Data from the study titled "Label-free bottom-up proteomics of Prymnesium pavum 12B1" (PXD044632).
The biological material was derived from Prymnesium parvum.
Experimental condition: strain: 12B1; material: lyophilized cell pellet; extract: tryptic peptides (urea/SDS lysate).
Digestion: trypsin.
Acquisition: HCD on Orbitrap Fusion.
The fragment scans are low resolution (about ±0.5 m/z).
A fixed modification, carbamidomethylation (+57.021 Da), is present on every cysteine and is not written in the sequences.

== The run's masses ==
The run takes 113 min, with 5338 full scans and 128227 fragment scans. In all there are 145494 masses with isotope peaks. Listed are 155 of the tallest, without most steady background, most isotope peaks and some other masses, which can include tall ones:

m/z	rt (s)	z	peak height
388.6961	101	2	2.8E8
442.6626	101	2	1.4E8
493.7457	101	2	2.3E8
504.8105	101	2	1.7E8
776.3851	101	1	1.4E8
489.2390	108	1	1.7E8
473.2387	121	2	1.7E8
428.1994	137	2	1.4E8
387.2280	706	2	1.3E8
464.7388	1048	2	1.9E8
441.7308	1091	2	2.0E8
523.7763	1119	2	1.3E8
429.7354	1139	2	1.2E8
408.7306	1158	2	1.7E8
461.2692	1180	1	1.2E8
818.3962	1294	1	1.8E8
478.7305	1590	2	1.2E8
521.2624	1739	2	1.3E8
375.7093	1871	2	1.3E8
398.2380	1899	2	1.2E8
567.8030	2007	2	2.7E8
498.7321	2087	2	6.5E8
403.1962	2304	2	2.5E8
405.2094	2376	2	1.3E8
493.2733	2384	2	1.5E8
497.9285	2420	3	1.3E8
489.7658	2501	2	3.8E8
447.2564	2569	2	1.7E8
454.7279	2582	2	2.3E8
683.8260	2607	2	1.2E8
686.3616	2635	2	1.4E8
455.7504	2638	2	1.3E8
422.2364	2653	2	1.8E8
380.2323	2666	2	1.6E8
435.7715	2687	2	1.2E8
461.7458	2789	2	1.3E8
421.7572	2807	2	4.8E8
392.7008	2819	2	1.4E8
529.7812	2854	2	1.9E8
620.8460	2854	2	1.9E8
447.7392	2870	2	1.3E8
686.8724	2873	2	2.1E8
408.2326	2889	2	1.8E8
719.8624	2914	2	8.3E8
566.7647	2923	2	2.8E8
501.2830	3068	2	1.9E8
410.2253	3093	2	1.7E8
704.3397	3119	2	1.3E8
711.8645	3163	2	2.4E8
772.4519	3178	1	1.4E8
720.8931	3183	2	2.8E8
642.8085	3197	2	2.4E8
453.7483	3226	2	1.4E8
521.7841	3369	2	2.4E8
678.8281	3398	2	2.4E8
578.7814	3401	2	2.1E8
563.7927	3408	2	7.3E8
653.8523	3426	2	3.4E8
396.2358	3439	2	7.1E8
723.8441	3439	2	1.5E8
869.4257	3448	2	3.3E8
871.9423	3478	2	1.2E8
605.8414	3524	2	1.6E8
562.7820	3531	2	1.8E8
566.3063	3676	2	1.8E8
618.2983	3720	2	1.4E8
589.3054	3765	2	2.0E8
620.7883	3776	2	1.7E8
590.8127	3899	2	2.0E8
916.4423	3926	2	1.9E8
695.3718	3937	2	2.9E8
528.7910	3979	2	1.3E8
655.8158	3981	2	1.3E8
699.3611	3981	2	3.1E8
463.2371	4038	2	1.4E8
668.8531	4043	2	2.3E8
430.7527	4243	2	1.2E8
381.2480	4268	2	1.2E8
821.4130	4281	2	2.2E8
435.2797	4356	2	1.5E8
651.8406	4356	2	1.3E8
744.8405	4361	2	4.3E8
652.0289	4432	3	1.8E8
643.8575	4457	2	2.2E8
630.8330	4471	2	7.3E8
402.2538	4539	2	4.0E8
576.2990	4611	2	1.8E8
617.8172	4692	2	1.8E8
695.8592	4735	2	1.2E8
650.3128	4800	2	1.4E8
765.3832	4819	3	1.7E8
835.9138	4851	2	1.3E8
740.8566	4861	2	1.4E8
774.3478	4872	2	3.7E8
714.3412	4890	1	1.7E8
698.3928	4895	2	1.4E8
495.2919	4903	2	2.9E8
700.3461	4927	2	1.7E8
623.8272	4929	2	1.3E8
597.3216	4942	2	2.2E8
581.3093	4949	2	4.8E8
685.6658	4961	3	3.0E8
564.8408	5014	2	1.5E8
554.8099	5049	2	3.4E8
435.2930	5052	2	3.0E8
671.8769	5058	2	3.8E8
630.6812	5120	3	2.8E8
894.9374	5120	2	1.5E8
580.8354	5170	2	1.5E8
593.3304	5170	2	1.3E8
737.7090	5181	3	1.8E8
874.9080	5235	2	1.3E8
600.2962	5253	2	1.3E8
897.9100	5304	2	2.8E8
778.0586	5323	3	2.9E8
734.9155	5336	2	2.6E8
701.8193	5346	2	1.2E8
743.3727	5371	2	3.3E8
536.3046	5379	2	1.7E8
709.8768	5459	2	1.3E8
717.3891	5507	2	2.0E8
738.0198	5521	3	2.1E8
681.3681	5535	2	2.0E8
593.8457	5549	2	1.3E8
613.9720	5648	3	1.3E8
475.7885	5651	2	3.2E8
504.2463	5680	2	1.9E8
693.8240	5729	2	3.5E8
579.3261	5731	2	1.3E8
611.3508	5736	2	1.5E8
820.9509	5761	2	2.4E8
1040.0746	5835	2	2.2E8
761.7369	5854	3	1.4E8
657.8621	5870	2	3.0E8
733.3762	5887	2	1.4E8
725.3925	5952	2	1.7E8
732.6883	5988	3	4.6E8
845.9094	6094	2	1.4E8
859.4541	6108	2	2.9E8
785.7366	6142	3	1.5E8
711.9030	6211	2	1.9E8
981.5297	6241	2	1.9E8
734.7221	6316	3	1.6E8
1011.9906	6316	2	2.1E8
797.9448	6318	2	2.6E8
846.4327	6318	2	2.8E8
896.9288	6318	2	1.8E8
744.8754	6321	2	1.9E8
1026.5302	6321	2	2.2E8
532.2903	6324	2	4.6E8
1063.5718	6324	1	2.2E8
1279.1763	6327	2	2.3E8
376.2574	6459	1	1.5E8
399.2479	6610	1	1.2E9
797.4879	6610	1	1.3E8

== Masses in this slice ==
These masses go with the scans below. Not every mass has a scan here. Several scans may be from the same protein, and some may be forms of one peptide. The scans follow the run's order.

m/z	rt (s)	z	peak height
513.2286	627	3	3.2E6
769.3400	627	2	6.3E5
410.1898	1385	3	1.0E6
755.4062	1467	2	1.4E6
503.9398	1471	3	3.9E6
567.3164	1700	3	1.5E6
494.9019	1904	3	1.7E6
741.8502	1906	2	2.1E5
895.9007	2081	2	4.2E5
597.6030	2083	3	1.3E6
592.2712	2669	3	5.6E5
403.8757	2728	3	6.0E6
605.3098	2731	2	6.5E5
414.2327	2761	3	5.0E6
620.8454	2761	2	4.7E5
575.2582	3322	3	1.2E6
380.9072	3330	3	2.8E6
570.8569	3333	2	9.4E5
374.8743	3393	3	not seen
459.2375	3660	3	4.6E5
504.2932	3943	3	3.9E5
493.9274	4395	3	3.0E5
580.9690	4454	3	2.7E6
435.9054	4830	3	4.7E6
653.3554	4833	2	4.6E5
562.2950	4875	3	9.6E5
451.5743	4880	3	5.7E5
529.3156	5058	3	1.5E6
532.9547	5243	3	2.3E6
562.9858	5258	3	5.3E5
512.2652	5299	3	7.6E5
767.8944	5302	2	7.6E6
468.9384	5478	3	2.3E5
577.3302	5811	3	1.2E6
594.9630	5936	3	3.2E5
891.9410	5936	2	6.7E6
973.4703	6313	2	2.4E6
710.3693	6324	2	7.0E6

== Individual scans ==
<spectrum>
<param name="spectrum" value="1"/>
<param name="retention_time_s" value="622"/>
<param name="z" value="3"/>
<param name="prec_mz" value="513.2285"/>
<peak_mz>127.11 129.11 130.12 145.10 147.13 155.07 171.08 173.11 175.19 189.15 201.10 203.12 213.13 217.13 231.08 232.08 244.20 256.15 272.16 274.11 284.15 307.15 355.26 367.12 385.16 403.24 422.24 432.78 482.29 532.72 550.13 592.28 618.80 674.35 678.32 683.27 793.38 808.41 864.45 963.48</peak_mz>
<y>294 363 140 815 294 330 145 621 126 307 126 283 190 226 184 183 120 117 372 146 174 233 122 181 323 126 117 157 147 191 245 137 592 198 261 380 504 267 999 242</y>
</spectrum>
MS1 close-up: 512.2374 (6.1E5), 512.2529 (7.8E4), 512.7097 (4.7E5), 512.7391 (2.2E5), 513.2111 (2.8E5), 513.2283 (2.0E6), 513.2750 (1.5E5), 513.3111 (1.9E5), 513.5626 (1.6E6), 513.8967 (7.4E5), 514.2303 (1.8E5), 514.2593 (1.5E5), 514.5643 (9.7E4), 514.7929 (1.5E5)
Best match: ATEGDTVADKNCEK
How sure: 0.99
Other candidates: none found
Assignments: y7 864.45 | a2 145.10 | b2 173.11 | y11++ 618.80 | y6 793.38 | y12++ 683.27 | y1-H2O 129.11 | b2-H2O 155.07 | y1 147.13 | y5 678.32 | y4 550.13 | y8 963.48 | b7 674.35 | y9++ 532.72 | b3-H2O 284.15 | y7++ 432.78 | y8++ 482.29 | a3 274.11

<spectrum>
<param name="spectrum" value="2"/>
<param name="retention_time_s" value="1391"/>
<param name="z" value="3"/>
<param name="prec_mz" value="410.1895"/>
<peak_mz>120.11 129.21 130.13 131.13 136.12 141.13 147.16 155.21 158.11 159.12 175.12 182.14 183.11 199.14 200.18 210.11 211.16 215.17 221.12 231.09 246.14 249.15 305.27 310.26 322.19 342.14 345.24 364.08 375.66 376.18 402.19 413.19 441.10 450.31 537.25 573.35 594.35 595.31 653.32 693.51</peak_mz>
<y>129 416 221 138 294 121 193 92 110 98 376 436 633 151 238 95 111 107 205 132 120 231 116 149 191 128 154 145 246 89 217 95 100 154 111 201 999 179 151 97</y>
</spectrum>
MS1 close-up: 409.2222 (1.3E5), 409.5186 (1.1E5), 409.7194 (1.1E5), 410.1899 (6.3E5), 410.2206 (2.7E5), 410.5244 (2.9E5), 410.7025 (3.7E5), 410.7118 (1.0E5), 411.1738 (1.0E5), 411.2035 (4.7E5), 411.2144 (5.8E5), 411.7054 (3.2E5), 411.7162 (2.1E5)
Best match: LHIDEDSPM[Oxidation]R
How sure: 0.45
Other candidates: none found
Assignments: b3++ 183.11 | y1 175.12 | y6++ 375.66 | y3-NH3 402.19 | y2 322.19 | b3 364.08 | y1-NH3 158.11 | y3++ 210.11

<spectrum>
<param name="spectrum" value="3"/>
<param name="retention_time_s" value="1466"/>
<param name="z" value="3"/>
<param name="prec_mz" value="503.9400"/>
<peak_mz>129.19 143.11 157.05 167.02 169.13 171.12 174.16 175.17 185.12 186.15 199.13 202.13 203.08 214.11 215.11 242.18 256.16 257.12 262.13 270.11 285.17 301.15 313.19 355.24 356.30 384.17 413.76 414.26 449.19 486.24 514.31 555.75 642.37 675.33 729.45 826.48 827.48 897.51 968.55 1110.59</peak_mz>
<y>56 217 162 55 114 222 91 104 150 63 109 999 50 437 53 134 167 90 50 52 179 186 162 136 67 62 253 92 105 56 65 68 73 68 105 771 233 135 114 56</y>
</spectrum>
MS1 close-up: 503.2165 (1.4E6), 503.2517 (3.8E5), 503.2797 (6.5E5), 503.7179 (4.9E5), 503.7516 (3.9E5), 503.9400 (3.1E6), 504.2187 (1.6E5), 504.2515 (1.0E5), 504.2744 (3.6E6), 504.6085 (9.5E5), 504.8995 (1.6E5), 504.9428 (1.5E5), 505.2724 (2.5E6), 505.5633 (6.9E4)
Best match: SNVVAAAAPSQNRPK
How sure: 0.99
Other candidates: none found
Assignments: b2 202.13 | y7 826.48 | y7++ 413.76 | y7 iso1 827.48 | b3 301.15 | b2-NH3 185.12 | y8 897.51 | y9 968.55 | y6 729.45 | y8++ 449.19 | a2 174.16 | y5 642.37 | y4 514.31 | y1-H2O 129.19

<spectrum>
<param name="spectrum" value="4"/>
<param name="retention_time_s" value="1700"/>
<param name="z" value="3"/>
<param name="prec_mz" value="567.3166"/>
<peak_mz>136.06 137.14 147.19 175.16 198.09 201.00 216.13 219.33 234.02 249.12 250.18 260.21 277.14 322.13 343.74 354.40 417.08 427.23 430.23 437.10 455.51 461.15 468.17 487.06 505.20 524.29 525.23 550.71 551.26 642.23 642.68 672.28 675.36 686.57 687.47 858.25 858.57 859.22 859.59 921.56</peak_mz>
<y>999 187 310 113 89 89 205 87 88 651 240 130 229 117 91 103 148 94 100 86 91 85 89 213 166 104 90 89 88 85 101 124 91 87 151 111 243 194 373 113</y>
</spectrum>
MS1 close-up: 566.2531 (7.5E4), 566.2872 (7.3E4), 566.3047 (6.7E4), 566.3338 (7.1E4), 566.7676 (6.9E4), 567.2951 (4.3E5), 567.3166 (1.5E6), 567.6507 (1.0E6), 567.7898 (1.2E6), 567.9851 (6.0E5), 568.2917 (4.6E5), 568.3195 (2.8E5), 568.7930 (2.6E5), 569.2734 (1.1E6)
Best match: unknown

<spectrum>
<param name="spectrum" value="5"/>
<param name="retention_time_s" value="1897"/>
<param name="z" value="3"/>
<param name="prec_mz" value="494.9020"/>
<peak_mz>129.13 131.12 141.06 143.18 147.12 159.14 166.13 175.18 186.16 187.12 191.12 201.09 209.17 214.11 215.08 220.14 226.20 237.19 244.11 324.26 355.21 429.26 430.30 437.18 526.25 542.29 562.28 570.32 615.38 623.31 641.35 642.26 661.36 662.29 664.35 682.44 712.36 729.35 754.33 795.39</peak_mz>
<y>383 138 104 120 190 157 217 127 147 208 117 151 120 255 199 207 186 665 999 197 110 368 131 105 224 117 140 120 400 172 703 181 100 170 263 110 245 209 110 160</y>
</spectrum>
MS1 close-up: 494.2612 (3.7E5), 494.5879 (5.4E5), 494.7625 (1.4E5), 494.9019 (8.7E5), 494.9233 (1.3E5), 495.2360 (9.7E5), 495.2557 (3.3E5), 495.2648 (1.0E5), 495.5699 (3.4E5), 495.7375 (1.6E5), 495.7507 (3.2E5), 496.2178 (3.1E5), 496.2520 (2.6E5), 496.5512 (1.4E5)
Best match: VHSMADINGEGQPK
How sure: 0.99
Other candidates: none found
Assignments: y2 244.11 | b6 641.35 | b2 237.19 | y6 615.38 | y1-H2O 129.13 | y4 429.26 | y7-NH3 712.36 | b5 526.25 | y7 729.35 | b3 324.26 | y1 147.12 | y2-H2O 226.20 | b6 iso1 642.26 | b6-H2O 623.31 | y4 iso1 430.30 | a2 209.17 | b7 754.33 | y3-NH3 355.21 | b4-H2O 437.18

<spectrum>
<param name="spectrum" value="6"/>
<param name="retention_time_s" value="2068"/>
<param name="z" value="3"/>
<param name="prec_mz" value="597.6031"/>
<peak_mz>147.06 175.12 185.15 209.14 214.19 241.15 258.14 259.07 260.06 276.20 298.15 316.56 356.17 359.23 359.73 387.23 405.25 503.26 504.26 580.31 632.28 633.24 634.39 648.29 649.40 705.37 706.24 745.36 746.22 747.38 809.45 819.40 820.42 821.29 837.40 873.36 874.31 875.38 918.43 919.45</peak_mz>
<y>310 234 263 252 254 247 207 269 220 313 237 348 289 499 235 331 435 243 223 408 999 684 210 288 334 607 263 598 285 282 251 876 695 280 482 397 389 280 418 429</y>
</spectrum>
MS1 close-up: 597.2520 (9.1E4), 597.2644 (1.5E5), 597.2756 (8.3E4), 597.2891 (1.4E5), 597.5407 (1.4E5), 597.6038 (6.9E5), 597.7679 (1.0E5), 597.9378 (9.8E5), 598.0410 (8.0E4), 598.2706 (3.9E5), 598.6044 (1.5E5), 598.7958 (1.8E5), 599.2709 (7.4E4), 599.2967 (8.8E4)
Best match: AHM[Oxidation]M[Oxidation]EIQVNGGSVEEK
How sure: 0.99
Other candidates: none found
Assignments: b5 632.28 | y8 819.40 | y7 705.37 | b6 745.36 | y3 405.25 | y9 918.43 | y11++ 580.31 | b7 873.36 | b5++ 316.56 | y2 276.20 | y1 147.06 | b3 356.17 | y6 648.29 | b6 iso1 746.22 | y2-NH3 259.07 | y7 iso1 706.24 | b2 209.14 | b4 503.26 | y4 504.26 | y2-H2O 258.14

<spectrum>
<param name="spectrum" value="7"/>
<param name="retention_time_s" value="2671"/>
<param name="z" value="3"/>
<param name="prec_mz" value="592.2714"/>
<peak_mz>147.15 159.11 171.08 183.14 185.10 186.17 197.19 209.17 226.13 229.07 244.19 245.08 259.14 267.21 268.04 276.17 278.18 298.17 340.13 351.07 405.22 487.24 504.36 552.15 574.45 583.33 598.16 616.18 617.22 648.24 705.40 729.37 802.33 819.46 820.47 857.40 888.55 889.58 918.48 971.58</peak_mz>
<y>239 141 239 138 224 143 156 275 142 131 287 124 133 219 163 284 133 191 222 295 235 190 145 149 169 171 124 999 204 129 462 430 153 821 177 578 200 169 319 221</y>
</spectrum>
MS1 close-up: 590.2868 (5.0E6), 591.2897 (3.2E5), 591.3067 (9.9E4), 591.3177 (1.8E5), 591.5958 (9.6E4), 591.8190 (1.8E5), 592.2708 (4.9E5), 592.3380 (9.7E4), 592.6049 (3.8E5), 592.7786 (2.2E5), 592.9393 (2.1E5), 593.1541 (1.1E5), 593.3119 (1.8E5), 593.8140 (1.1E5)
Compared with scan 6, the neutral mass is about 16.00 Da lighter. Shared peaks include scan 6's y1, y2, y3, y4, y6, y7, y8 and y9. Moved by the same mass: scan 6's b3 to 340.13, b4 to 487.24, b5 to 616.18, b6 to 729.37, b7 to 857.40.
Best match: AHMM[Oxidation]EIQVNGGSVEEK
How sure: 0.75
Other candidates: AHM[Oxidation]MEIQVNGGSVEEK, probability 0.20
Assignments, taking the likeliest candidate: b5 616.18 | y8 819.46 | b7 857.40 | y7 705.40 | b6 729.37 | y9 918.48 | b4++ 244.19 | y2 276.17 | b2 209.17 | y1 147.15 | y3 405.22 | b3 340.13 | b5 iso1 617.22 | b4 487.24 | y8 iso1 820.47 | y4 504.36 | y2-NH3 259.14 | y6 648.24 | b5-H2O 598.16

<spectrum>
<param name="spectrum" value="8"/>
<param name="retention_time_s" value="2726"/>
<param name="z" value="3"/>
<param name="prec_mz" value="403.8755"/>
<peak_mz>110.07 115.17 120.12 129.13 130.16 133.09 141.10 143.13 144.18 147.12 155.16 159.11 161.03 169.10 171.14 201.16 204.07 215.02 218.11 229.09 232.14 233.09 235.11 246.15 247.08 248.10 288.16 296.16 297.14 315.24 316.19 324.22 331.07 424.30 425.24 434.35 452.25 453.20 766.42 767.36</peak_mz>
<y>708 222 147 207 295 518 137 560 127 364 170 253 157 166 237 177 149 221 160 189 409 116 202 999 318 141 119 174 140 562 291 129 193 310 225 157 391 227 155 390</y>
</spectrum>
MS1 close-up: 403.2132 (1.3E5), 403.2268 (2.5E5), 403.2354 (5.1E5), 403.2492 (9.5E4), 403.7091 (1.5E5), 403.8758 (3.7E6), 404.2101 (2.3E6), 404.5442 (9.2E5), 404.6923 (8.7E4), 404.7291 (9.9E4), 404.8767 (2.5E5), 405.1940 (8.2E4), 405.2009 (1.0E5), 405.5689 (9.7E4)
Best match: VACIGAWHPAK
How sure: 0.99
Other candidates: none found
Assignments: imm H 110.07 | y3 315.24 | a2 143.13 | y4 452.25 | y1 147.12 | imm W 159.11 | b2 171.14 | y1-H2O 129.13 | b3 331.07 | y2-NH3 201.16 | y2 218.11 | y4-H2O 434.35 | y7 766.42

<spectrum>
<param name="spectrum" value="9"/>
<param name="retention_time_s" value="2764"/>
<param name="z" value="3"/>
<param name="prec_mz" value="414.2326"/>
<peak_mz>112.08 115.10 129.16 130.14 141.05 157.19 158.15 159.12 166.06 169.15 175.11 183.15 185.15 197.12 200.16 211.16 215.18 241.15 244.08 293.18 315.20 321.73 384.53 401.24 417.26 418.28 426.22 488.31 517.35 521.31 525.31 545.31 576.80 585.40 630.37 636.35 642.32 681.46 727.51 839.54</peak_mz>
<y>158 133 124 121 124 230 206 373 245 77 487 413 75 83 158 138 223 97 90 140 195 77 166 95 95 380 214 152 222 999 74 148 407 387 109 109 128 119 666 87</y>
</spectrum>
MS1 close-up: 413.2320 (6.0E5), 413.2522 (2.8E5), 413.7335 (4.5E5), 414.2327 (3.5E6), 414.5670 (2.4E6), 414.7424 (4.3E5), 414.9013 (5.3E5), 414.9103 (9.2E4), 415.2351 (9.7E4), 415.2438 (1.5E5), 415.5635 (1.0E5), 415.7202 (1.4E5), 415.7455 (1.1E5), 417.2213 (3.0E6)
Best match: AQGTRPLVGWR
How sure: 0.99
Other candidates: none found
Assignments: y9++ 521.31 | y6 727.51 | y1 175.11 | b2-NH3 183.15 | y10++ 585.40 | y3 418.28 | imm W 159.12 | y1-H2O 157.19 | y4 517.35 | b2 200.16 | b3++ 129.16 | y5 630.37 | y3-NH3 401.24

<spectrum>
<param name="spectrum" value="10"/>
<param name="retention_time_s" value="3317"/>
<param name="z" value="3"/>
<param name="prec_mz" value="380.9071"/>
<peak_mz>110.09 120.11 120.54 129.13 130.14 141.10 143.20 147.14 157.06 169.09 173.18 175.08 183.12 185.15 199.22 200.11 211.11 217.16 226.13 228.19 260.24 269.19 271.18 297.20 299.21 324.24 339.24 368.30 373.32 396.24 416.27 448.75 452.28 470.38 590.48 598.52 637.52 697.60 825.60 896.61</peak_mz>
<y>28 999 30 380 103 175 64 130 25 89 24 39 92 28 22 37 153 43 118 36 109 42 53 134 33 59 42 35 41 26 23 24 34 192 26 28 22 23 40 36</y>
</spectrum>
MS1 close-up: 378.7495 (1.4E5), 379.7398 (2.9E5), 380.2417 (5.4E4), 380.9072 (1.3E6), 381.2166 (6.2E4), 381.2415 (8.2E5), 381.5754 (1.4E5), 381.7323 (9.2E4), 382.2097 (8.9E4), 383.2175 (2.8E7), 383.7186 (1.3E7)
Best match: FPAGAVKPLIK
How sure: 0.99
Other candidates: none found
Assignments: imm F 120.11 | y1-H2O 129.13 | y4 470.38 | y1 147.14 | y2 260.24 | a2 217.16 | y8 825.60 | y9 896.61 | y5 598.52 | y9++ 448.75 | y6 697.60

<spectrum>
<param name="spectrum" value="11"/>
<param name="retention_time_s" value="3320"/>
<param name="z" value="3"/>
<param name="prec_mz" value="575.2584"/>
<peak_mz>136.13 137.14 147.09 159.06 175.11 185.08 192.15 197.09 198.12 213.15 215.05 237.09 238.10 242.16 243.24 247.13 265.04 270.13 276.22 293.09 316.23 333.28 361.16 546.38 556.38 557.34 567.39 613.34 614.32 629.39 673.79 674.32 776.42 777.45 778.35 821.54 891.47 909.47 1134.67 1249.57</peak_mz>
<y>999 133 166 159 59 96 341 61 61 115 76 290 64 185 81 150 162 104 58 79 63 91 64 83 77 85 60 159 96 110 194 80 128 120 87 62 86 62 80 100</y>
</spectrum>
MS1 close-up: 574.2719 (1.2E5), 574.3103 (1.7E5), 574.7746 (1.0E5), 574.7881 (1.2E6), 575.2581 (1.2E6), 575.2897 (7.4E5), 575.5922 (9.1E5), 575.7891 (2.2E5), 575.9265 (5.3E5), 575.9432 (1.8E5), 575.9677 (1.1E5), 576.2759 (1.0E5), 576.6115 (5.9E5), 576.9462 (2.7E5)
Best match: YTNPDGSVAHEGYWK
How sure: 0.90
Other candidates: none found
Assignments: imm Y 136.13 | a2 237.09 | y12++ 673.79 | y1 147.09 | b2 265.04 | imm W 159.06 | b2-H2O 247.13 | y2 333.28 | b3-H2O 361.16 | y2-NH3 316.23 | y10++ 567.39

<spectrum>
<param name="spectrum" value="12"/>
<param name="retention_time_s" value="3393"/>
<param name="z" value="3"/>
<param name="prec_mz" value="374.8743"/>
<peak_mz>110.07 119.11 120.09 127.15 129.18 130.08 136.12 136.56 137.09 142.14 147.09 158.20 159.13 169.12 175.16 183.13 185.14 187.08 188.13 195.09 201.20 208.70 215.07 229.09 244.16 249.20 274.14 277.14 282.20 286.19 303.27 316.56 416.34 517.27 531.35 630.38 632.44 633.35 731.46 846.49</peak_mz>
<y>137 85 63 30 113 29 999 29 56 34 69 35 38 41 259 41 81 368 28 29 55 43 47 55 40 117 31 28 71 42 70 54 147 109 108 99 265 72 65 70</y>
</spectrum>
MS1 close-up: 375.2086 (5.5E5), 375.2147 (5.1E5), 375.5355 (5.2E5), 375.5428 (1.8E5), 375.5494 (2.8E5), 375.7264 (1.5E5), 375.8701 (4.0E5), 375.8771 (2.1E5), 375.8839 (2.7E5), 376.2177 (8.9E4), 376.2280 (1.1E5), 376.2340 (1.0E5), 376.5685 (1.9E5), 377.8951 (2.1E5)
Best match: YLDVTDLKR
How sure: 0.99
Other candidates: none found
Assignments: imm Y 136.12 | y5 632.44 | y1 175.16 | y3 416.34 | a2 249.20 | y4 531.35 | y5 iso1 633.35 | y7 846.49 | y2 303.27 | y6 731.46 | y3++ 208.70 | y2-NH3 286.19 | y1-NH3 158.20 | b2 277.14

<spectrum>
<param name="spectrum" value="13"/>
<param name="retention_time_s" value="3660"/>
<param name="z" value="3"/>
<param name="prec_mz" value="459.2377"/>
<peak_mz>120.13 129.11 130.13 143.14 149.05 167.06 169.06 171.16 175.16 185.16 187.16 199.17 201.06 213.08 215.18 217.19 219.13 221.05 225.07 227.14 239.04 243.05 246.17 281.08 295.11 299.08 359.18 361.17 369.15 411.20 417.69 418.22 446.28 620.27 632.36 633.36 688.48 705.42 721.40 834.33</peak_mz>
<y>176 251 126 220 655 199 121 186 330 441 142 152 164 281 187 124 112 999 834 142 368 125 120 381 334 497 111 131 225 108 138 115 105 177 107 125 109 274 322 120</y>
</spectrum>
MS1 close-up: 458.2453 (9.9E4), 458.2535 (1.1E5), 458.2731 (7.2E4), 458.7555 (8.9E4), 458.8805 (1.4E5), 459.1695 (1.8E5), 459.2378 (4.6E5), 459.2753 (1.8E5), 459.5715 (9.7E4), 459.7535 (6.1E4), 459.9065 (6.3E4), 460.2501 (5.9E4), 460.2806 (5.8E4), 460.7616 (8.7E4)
Best match: EGLELLTSDKDR
How sure: 0.90
Other candidates: none found
Assignments: y1 175.16 | y6 721.40 | y5 620.27 | b2 187.16 | y7++ 417.69 | y6++ 361.17 | b2-H2O 169.06 | y7 834.33 | y3 418.22 | b4-H2O 411.20

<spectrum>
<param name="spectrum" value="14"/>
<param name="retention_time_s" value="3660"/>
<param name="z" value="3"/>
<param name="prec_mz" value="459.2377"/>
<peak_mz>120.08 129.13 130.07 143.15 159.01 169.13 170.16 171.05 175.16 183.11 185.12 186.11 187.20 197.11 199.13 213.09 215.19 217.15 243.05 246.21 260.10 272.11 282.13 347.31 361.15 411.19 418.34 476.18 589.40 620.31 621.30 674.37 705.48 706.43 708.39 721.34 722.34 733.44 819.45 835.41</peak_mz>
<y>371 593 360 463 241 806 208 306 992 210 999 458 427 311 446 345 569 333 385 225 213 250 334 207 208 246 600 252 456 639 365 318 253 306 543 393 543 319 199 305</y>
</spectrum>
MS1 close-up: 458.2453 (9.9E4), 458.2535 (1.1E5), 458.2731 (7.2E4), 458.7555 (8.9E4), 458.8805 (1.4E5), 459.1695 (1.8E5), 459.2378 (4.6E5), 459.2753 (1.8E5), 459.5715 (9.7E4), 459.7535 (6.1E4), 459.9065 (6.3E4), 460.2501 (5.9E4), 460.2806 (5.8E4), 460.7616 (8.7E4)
The same precursor as scan 13 and at about the same time. Shared peaks include scan 13's y1, y3, y5, y6 and y6++.
Best match: EGLELLTSDKDR
How sure: 0.90
Other candidates: none found
Assignments: y1 175.16 | b2-H2O 169.13 | y5 620.31 | y3 418.34 | y6 721.34 | a3 or y2-H2O 272.11 | b4-H2O 411.19 | y6++ 361.15

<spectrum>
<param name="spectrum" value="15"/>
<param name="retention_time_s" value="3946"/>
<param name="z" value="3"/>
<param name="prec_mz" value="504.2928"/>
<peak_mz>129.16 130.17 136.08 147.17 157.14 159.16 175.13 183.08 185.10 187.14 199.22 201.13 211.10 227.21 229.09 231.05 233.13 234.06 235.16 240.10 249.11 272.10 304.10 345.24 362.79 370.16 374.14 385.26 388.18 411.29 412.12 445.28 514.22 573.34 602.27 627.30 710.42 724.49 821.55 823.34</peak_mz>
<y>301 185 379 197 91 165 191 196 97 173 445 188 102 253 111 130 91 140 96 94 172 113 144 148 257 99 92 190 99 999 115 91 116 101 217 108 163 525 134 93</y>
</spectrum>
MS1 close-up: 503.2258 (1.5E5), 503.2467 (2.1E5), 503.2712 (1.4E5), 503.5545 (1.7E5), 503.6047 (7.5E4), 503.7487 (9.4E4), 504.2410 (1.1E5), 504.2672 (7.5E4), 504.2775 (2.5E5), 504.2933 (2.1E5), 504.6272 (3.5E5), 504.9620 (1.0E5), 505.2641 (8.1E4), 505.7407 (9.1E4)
Best match: LLLYGGAIHQAGAVK
How sure: 0.99
Other candidates: none found
Assignments: a2 199.22 | imm Y 136.08 | y1-H2O 129.16 | b2 227.21 | y1 147.17 | y3++ 159.16 | y7 710.42 | y2-NH3 229.09 | y6 573.34 | y8 823.34 | y4 374.14 | y5 445.28

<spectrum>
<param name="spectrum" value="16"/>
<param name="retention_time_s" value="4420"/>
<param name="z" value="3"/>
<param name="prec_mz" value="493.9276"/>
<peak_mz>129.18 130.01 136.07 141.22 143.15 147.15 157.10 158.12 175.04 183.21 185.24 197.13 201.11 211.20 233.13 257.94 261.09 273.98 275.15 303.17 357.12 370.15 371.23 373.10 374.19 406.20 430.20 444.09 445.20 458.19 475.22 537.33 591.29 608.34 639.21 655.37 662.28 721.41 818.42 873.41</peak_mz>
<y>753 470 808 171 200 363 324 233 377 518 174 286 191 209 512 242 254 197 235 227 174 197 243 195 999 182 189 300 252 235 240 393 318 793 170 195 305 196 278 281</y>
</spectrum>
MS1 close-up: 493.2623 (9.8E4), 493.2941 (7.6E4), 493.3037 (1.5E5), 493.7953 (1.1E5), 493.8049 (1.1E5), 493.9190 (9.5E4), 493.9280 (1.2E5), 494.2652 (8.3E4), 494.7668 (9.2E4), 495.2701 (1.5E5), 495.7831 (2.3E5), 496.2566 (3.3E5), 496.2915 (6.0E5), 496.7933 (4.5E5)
Best match: KYPCIPLAYAAGR
How sure: 0.99
Other candidates: none found
Assignments: y4 374.19 | imm Y 136.07 | y6 608.34 | y5 537.33 | y1 175.04 | y1-H2O 157.10 | b5 662.28 | y8 818.42 | b3-H2O or b6-H2O++ 371.23 | b2-NH3 or b4++ 275.15 | y3 303.17 | y7 721.41 | y4-NH3 357.12

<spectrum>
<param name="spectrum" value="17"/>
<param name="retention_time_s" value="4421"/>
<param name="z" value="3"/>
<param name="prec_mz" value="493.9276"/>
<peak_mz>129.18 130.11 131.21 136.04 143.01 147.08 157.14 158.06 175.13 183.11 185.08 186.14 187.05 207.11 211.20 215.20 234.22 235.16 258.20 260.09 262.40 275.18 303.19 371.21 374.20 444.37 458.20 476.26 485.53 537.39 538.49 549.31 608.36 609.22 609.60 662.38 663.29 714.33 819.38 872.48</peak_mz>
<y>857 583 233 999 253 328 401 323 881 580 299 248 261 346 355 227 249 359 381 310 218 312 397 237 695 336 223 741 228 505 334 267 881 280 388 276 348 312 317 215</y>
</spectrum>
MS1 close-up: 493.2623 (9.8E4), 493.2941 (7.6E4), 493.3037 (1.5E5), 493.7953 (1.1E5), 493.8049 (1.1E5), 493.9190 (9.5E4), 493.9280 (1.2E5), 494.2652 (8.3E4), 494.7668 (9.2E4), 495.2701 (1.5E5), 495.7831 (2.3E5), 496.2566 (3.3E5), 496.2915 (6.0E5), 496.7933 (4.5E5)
The same precursor as scan 16 and at about the same time. Shared peaks include scan 16's b5, y1, y3, y4, y5 and y6.
Best match: KYPCIPLAYAAGR
How sure: 0.99
Other candidates: none found
Assignments: imm Y 136.04 | y1 175.13 | y6 608.36 | y4 374.20 | y5 537.39 | y1-H2O 157.14 | y3 303.19 | b4++ or b2-NH3 275.18 | y6 iso1 609.22 | b5 662.38 | b4 549.31 | b3-H2O or b6-H2O++ 371.21 | y2-NH3 215.20 | b7 872.48

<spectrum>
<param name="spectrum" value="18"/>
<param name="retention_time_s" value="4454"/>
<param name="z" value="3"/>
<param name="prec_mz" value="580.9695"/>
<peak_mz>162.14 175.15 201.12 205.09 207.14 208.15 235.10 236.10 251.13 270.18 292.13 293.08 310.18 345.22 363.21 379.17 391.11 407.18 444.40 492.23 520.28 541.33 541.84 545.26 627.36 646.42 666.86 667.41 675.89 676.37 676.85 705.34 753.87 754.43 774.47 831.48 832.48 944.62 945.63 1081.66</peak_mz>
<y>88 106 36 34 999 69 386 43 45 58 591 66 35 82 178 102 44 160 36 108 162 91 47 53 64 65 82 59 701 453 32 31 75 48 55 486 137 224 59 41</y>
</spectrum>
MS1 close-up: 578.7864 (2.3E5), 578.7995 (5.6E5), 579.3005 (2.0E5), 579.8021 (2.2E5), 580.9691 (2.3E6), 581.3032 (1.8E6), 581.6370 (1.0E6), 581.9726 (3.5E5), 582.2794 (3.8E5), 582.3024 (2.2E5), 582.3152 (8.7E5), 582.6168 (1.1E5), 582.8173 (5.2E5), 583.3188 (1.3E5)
Best match: SFGVPGDHLGQTTVGIR
How sure: 0.99
Other candidates: none found
Assignments: a2 207.14 | y13++ 675.89 | b3 292.13 | y8 831.48 | b2 235.10 | y9 944.62 | a4 363.21 | y8-H2O++ 407.18 | y8 iso1 832.48 | y1 175.15 | y10++ 541.33 | y13-H2O++ 666.86 | y3 345.22 | y15++ 753.87 | y6 646.42 | y12++ 627.36 | y9 iso1 945.63 | y2-H2O 270.18 | y7 774.47 | b4 391.11 | y10 1081.66 | y4 444.40

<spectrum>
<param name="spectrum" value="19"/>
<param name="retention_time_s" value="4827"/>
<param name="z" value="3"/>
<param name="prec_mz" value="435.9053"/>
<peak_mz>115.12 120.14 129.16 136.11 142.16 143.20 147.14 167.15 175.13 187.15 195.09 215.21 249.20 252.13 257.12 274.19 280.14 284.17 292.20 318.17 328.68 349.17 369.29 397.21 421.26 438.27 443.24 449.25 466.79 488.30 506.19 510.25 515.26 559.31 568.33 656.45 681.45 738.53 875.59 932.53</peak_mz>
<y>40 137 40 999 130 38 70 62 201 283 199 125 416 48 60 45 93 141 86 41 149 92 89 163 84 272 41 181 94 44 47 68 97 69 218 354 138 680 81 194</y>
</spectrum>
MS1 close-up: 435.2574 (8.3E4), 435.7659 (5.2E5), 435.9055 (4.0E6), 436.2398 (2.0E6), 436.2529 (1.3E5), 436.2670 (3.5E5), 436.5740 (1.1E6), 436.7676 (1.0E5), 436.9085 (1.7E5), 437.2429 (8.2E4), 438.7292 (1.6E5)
Best match: IYPGHGIFFVR
How sure: 0.99
Other candidates: none found
Assignments: imm Y 136.11 | y6 738.53 | a2 249.20 | y7++ 438.27 | y4 or b5 568.33 | y1 175.13 | y8 932.53 | y5 681.45 | imm F 120.14 | y9++ 515.26 | y8++ 466.79 | y3 421.26 | y7 875.59 | y2-NH3 257.12 | y2 274.19 | b8++ 443.24

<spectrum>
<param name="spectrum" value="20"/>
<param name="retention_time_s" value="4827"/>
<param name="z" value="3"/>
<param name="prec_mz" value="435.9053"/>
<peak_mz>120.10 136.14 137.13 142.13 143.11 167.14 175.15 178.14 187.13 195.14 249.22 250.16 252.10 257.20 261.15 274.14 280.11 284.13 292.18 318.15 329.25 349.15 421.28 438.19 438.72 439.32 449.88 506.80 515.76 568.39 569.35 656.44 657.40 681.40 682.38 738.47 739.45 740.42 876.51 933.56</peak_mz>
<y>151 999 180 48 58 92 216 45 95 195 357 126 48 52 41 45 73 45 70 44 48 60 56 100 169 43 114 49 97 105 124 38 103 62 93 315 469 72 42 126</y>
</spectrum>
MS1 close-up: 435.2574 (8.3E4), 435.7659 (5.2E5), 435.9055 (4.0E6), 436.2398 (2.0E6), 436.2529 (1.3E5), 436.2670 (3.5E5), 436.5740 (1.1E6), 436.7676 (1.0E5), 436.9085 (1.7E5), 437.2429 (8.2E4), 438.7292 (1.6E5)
The same precursor as scan 19 and at about the same time. Shared peaks include scan 19's y1, y2, y3, y5, y7++ and y9++.
Best match: IYPGHGIFFVR
How sure: 0.99
Other candidates: none found
Assignments: imm Y 136.14 | a2 249.22 | y6 or b7 738.47 | y1 175.15 | y7++ 438.72 | imm F 120.10 | y4 568.39 | y9++ 515.76 | y5 681.40 | y3 421.28 | y2-NH3 257.20 | y2 274.14

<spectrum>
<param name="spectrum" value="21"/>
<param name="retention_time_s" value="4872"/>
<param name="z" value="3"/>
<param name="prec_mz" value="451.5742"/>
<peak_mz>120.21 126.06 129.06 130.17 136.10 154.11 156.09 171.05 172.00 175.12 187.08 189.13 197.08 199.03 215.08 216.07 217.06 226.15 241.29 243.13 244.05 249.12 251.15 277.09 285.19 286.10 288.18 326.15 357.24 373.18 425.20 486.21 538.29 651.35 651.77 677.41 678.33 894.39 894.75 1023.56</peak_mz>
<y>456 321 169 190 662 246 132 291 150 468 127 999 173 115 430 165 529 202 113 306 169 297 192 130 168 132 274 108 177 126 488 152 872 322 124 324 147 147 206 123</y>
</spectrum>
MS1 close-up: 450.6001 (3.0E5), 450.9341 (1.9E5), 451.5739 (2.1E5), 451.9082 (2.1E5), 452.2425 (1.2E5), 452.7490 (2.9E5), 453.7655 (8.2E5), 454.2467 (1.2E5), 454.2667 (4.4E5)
Best match: SELENEILHIR
How sure: 0.99
Other candidates: none found
Assignments: a2 189.13 | y4 538.29 | b2 217.06 | y3 425.20 | y1 175.12 | y5 651.35 | y2 288.18 | y7 894.39 | y8 1023.56 | b2-H2O 199.03 | y5++ 326.15

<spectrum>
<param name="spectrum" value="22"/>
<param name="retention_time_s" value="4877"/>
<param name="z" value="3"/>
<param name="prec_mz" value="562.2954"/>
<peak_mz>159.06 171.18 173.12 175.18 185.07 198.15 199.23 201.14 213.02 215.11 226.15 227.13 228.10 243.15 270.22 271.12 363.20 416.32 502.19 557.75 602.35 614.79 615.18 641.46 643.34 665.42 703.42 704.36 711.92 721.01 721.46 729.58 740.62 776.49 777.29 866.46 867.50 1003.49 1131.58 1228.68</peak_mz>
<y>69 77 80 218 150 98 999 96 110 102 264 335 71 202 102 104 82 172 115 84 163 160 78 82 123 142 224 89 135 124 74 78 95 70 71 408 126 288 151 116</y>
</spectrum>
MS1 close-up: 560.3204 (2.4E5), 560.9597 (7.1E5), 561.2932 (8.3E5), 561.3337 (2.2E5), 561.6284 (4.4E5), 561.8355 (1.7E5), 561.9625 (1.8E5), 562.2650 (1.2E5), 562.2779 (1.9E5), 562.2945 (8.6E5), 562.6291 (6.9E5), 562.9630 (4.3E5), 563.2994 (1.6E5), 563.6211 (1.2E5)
Best match: LLETPQHYTWGALR
How sure: 0.99
Other candidates: none found
Assignments: a2 199.23 | y7 866.46 | b2 227.13 | y8 1003.49 | y6 703.42 | y1 175.18 | y4 416.32 | y5 602.35 | y10++ 614.79 | y9 1131.58 | y11++ or b6-NH3 665.42 | y7 iso1 867.50 | y12-H2O++ 721.01 | y10 1228.68 | y8++ 502.19 | y2-NH3 271.12 | y2-H2O 270.22 | y6 iso1 704.36 | y9-NH3++ or y9-H2O++ 557.75 | y13-H2O++ 777.29 | imm W 159.06

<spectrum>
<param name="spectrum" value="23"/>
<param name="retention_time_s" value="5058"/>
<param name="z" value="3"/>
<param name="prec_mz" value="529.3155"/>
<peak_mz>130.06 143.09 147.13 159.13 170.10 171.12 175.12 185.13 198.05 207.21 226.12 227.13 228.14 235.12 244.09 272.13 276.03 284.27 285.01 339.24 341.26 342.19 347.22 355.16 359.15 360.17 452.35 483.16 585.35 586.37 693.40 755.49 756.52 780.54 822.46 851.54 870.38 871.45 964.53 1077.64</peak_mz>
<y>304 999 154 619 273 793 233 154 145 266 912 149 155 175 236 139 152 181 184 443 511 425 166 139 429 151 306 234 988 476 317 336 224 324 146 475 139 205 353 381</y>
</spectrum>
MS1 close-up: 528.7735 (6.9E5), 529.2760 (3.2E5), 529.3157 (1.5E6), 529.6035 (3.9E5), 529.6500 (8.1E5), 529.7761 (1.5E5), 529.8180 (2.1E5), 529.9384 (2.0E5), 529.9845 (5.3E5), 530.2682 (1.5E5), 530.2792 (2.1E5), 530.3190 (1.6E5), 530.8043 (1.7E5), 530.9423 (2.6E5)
Best match: AVLPQLLASPLHQAK
How sure: 0.99
Other candidates: none found
Assignments: a2 143.09 | b2 171.12 | y8 851.54 | y10 1077.64 | y9 964.53 | y7 780.54 | y6 693.40 | y1-NH3 130.06 | y4 or y9++ 483.16 | b3 284.27 | y6++ 347.22 | y1 147.13

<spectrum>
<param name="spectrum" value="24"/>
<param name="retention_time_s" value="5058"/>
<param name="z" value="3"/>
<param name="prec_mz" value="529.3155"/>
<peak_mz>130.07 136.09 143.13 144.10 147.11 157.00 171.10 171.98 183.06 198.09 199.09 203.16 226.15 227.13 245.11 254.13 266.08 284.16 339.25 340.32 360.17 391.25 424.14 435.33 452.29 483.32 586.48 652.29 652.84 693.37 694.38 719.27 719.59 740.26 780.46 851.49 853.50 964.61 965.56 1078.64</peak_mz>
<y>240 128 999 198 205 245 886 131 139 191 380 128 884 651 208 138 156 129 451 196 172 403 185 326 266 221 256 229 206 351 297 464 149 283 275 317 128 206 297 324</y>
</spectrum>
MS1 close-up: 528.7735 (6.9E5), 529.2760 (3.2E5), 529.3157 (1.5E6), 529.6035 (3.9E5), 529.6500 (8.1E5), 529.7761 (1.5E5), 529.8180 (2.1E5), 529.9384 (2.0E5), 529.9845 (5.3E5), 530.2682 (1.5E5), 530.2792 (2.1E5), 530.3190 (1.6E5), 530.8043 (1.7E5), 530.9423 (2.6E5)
Same precursor as scan 23 and at about the same time. The peaks in common include that scan's b2, b3, y1, y6, y7, y8 and y9.
Best match: AVLPQLLASPLHQAK
How sure: 0.99
Other candidates: none found
Assignments: a2 143.13 | b2 171.10 | y6 693.37 | y12+++ 435.33 | y8 851.49 | y7 780.46 | y1-NH3 130.07 | y12++ 652.29 | y4 483.32 | y9 964.61 | y1 147.11 | y10+++ 360.17 | b3 284.16

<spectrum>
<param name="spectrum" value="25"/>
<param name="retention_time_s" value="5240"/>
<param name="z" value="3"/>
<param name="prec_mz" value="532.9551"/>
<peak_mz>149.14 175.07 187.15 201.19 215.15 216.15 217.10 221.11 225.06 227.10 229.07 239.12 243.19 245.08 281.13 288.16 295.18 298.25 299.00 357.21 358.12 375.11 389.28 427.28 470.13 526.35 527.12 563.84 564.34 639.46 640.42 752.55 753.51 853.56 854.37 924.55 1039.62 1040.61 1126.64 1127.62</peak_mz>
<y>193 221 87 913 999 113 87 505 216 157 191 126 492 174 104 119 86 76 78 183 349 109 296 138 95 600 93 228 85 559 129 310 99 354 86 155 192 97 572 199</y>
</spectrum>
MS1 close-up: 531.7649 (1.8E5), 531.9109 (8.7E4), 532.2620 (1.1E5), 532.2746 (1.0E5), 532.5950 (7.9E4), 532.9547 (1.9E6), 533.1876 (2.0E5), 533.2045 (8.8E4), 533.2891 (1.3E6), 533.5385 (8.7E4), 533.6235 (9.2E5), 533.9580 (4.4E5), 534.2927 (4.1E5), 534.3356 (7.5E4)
Best match: LEDISDATILHTLR
How sure: 0.99
Other candidates: none found
Assignments: a2 215.15 | y4 526.35 | y10 1126.64 | y5 639.46 | b2 243.19 | y7 853.56 | b3 358.12 | y6 752.55 | y3 389.28 | y10++ 563.84 | y1 175.07 | b2-H2O 225.06 | y10 iso1 1127.62 | y9 1039.62 | y8 924.55 | y7++ 427.28 | y5 iso1 640.42 | y2 288.16 | y6 iso1 753.51 | y9 iso1 1040.61 | y7 iso1 854.37

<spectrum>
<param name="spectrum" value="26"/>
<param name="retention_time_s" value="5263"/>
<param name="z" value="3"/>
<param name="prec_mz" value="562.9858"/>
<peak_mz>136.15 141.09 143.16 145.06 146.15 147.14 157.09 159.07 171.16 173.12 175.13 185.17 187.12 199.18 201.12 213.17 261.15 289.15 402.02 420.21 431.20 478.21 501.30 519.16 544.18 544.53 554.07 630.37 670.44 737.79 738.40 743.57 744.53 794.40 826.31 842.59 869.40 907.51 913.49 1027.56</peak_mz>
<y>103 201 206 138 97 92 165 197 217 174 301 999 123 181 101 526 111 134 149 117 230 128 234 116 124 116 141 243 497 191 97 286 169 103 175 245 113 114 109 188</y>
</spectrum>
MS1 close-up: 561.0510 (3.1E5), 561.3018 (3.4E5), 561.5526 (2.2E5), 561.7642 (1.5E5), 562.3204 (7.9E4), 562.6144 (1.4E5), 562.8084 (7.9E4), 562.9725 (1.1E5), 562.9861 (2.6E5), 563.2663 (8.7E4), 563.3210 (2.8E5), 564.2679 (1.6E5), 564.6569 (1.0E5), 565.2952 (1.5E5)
Best match: VLGEGGFGQVIEVVKR
How sure: 0.60
Other candidates: VLGEGGFGQVLEVVKR, probability 0.35
Assignments, taking the likeliest candidate: a2 185.17 | b2 213.17 | y1 175.13 | y6 743.57 | y7 842.59 | y5 630.37 | y4 501.30 | y14++ 737.79 | y9 1027.56 | y6 iso1 744.53 | y1-H2O 157.09 | y15++ 794.40

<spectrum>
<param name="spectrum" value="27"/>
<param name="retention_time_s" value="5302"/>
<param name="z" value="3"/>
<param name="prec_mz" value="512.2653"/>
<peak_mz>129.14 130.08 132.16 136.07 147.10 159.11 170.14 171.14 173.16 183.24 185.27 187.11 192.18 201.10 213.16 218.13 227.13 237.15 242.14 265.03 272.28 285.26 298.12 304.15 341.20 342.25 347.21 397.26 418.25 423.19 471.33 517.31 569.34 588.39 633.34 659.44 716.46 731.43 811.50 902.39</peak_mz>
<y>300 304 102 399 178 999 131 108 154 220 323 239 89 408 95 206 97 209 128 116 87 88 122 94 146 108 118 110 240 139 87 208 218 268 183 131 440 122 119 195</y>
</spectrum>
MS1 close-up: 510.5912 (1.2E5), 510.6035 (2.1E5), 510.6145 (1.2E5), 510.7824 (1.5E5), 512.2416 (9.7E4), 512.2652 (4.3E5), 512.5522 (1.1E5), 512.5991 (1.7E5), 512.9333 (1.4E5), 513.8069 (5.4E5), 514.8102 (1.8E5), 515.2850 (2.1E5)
Best match: YTASPLWGAAVAEAK
How sure: 0.99
Other candidates: none found
Assignments: imm W 159.11 | y8 716.46 | y2-NH3 201.10 | imm Y 136.07 | y1-NH3 130.08 | y1-H2O 129.14 | y6 588.39 | y4 418.25 | a2 237.15 | y5 517.31 | y2 218.13 | y9 902.39 | b6 633.34 | y1 147.10 | b4 423.19 | y7 or b13++ 659.44 | y3 347.21 | b2 265.03

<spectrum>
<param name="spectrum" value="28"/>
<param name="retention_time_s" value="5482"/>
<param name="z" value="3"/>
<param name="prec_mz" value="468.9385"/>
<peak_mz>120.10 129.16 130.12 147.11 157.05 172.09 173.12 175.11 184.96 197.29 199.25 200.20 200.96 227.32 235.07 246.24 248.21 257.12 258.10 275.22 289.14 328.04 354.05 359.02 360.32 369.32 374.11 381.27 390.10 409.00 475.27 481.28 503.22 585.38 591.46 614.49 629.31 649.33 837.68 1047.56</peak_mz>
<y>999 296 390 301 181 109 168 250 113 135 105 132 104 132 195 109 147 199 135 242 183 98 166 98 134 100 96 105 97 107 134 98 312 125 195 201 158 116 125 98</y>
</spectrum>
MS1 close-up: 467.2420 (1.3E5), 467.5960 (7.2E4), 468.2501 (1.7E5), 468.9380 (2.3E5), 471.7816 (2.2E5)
Best match: AVSAAARAPPQLPR
How sure: 0.30
Other candidates: KKAATIDTTATVGK, probability 0.20
Assignments, taking the likeliest candidate: y9++ 503.22 | y1 175.11 | y4++ 257.12 | y1-H2O 157.05

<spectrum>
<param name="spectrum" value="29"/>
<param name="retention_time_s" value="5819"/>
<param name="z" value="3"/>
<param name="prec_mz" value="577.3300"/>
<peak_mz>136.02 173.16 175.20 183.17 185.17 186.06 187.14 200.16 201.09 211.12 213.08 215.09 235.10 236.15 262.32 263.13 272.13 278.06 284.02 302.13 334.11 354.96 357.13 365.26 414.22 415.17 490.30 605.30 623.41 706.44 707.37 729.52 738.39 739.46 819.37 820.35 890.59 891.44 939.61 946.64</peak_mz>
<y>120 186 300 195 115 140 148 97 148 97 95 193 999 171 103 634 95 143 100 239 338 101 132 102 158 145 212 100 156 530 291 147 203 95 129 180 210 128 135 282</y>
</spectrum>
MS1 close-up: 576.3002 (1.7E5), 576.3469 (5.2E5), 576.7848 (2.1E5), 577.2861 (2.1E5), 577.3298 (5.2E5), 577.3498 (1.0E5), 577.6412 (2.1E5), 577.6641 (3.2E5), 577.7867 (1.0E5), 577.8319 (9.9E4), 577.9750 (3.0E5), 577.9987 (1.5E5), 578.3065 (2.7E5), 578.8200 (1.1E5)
Best match: LENLGEKPLLSTFLR
How sure: 0.90
Other candidates: none found
Assignments: y1 175.20 | y8 946.64 | a2 215.09 | y5 623.41 | b3 357.13 | y5-H2O 605.30

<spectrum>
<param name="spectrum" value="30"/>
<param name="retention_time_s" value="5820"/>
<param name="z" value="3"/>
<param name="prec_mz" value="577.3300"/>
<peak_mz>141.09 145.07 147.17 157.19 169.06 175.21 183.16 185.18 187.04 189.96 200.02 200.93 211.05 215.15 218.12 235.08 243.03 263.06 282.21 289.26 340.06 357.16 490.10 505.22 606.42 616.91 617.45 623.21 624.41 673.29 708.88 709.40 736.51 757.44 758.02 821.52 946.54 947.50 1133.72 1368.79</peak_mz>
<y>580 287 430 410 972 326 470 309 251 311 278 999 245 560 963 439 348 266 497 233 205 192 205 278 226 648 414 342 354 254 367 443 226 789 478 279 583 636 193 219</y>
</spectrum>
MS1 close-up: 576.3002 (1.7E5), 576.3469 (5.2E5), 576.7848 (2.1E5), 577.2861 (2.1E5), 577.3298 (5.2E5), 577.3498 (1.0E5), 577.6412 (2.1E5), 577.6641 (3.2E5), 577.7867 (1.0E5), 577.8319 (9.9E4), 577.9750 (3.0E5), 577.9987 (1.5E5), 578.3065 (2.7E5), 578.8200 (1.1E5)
The same precursor as scan 29 and at about the same time. The peaks in common include scan 29's b3, y1, y5 and y8.
Best match: LENLGEKPLLSTFLR
How sure: 0.99
Other candidates: none found
Assignments: y3++ 218.12 | y8 946.54 | a2 215.15 | y1-H2O 157.19 | b2 243.03 | y5 623.21 | y1 175.21 | y2++ 145.07 | y5-NH3 606.42 | y6 736.51 | b3-NH3 340.06 | b3 357.16

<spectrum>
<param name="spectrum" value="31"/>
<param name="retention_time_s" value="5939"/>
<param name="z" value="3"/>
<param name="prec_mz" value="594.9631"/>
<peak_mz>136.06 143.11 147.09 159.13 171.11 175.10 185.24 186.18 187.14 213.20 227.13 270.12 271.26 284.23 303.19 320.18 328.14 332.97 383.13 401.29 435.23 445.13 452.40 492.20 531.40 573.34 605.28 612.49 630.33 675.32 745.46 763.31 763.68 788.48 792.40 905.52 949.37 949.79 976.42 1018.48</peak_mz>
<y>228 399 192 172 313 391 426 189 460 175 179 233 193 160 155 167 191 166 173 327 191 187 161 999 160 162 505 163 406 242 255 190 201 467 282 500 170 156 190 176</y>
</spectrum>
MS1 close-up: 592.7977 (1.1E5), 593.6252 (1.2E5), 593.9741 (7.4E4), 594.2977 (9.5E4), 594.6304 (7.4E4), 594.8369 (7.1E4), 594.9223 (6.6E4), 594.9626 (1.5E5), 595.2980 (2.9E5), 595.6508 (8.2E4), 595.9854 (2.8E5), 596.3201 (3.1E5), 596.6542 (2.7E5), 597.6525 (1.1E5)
Best match: SPIM[Oxidation]GQFGDAGTIGFLR
How sure: 0.99
Other candidates: none found
Assignments: y4 492.20 | y5 605.28 | b2 185.24 | b6 630.33 | y1 175.10 | y7-H2O 745.46 | a3 or y2-H2O 270.12 | y3 435.23 | y7 763.31 | b4 445.13 | b9 or y9 949.37 | y5++ 303.19

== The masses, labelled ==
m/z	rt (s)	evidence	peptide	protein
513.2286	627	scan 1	ATEGDTVADKNCEK	Proteasome subunit beta (A0AB34K2H2)
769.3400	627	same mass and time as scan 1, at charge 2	ATEGDTVADKNCEK	Proteasome subunit beta (A0AB34K2H2)
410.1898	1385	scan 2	LHIDEDSPM[Oxidation]R (only a guess)	Uncharacterized protein (A0AB34K044), if the peptide is right
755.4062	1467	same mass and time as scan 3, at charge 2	SNVVAAAAPSQNRPK	cGMP-dependent protein kinase (A0AB34JUU7)
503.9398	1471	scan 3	SNVVAAAAPSQNRPK	cGMP-dependent protein kinase (A0AB34JUU7)
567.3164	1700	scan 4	unlabelled	-
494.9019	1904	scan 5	VHSMADINGEGQPK	AMP-dependent synthetase/ligase domain-containing protein (A0AB34JMP8)
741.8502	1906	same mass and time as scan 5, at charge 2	VHSMADINGEGQPK	AMP-dependent synthetase/ligase domain-containing protein (A0AB34JMP8)
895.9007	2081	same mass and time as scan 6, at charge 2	AHM[Oxidation]M[Oxidation]EIQVNGGSVEEK	60S ribosomal protein L3 (A0AB34JLI9)
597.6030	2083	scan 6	AHM[Oxidation]M[Oxidation]EIQVNGGSVEEK	60S ribosomal protein L3 (A0AB34JLI9)
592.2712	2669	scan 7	AHMM[Oxidation]EIQVNGGSVEEK (site uncertain)	60S ribosomal protein L3 (A0AB34JLI9)
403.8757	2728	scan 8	VACIGAWHPAK	60S ribosomal protein L3 (A0AB34JLI9)
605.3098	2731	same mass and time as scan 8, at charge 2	VACIGAWHPAK	60S ribosomal protein L3 (A0AB34JLI9)
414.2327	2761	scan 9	AQGTRPLVGWR	AMP-dependent synthetase/ligase domain-containing protein (A0AB34JMP8)
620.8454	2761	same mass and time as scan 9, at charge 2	AQGTRPLVGWR	AMP-dependent synthetase/ligase domain-containing protein (A0AB34JMP8)
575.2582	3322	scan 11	YTNPDGSVAHEGYWK	Myosin motor domain-containing protein (A0AB34IPD0)
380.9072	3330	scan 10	FPAGAVKPLIK	Peptidase A1 domain-containing protein (A0AB34JQ00)
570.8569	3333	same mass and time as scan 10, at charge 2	FPAGAVKPLIK	Peptidase A1 domain-containing protein (A0AB34JQ00)
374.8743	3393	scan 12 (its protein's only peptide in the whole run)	YLDVTDLKR	Uncharacterized protein (A0AB34JES1) (rests on one peptide)
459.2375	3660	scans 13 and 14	EGLELLTSDKDR	Phospholipase B-like (A0AB34IJY7)
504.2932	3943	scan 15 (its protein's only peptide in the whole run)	LLLYGGAIHQAGAVK	Tr-type G domain-containing protein (A0AB34K8B7) (rests on one peptide)
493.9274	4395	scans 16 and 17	KYPCIPLAYAAGR	DXR
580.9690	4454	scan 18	SFGVPGDHLGQTTVGIR	Aldehyde dehydrogenase domain-containing protein (A0AB34K401)
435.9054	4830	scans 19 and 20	IYPGHGIFFVR	Large ribosomal subunit protein eL24-related N-terminal domain-containing protein (A0AB34JCK1)
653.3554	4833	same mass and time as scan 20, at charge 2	IYPGHGIFFVR	Large ribosomal subunit protein eL24-related N-terminal domain-containing protein (A0AB34JCK1)
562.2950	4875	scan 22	LLETPQHYTWGALR	Non-specific serine/threonine protein kinase (A0AB34K5W0)
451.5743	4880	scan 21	SELENEILHIR	C2 domain-containing protein (A0AB34IU58)
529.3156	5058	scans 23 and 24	AVLPQLLASPLHQAK	Non-specific serine/threonine protein kinase (A0AB34K5W0)
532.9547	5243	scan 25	LEDISDATILHTLR	Myosin motor domain-containing protein (A0AB34IPD0)
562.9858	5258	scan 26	VLGEGGFGQVIEVVKR (I or L uncertain)	cGMP-dependent protein kinase (A0AB34JUU7)
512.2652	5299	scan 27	YTASPLWGAAVAEAK	Tryptophan synthase beta chain-like PALP domain-containing protein (A0AB34KC13)
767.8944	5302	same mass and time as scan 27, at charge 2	YTASPLWGAAVAEAK	Tryptophan synthase beta chain-like PALP domain-containing protein (A0AB34KC13)
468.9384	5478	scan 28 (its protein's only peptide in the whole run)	AVSAAARAPPQLPR (only a guess)	Uncharacterized protein (A0AB34JAI4), if the peptide is right (rests on one peptide)
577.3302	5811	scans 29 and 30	LENLGEKPLLSTFLR	C2 domain-containing protein (A0AB34IU58)
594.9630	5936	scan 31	SPIM[Oxidation]GQFGDAGTIGFLR	Chlorophyll a-b binding protein, chloroplastic (A0AB34J772)
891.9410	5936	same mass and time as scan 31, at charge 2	SPIM[Oxidation]GQFGDAGTIGFLR	Chlorophyll a-b binding protein, chloroplastic (A0AB34J772)
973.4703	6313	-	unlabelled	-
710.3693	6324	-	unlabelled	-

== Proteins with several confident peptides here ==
- Scans 3 and 26: 2 peptides of cGMP-dependent protein kinase (AB1Y20_020340, A0AB34JUU7). These scans cover residues 157-171 and 647-662 of its 984 residues.
- Scans 5 and 9: 2 peptides of AMP-dependent synthetase/ligase domain-containing protein (AB1Y20_017771, A0AB34JMP8). These scans cover residues 92-105 and 147-157 of its 788 residues.
- Scans 6, 7 and 8: 2 peptides of 60S ribosomal protein L3 (AB1Y20_021174, A0AB34JLI9). These scans cover residues 176-191 and 249-259 of its 389 residues.
- Scans 11 and 25: 2 peptides of Myosin motor domain-containing protein (AB1Y20_010655, A0AB34IPD0). These scans cover residues 76-89 and 1044-1058 of its 1067 residues.
- Scans 21, 29 and 30: 2 peptides of C2 domain-containing protein (AB1Y20_008771, A0AB34IU58). These scans cover residues 115-129 and 530-540 of its 1378 residues.
- Scans 22, 23 and 24: 2 peptides of Non-specific serine/threonine protein kinase (AB1Y20_000775, A0AB34K5W0). These scans cover residues 353-366 and 1851-1865 of its 1945 residues.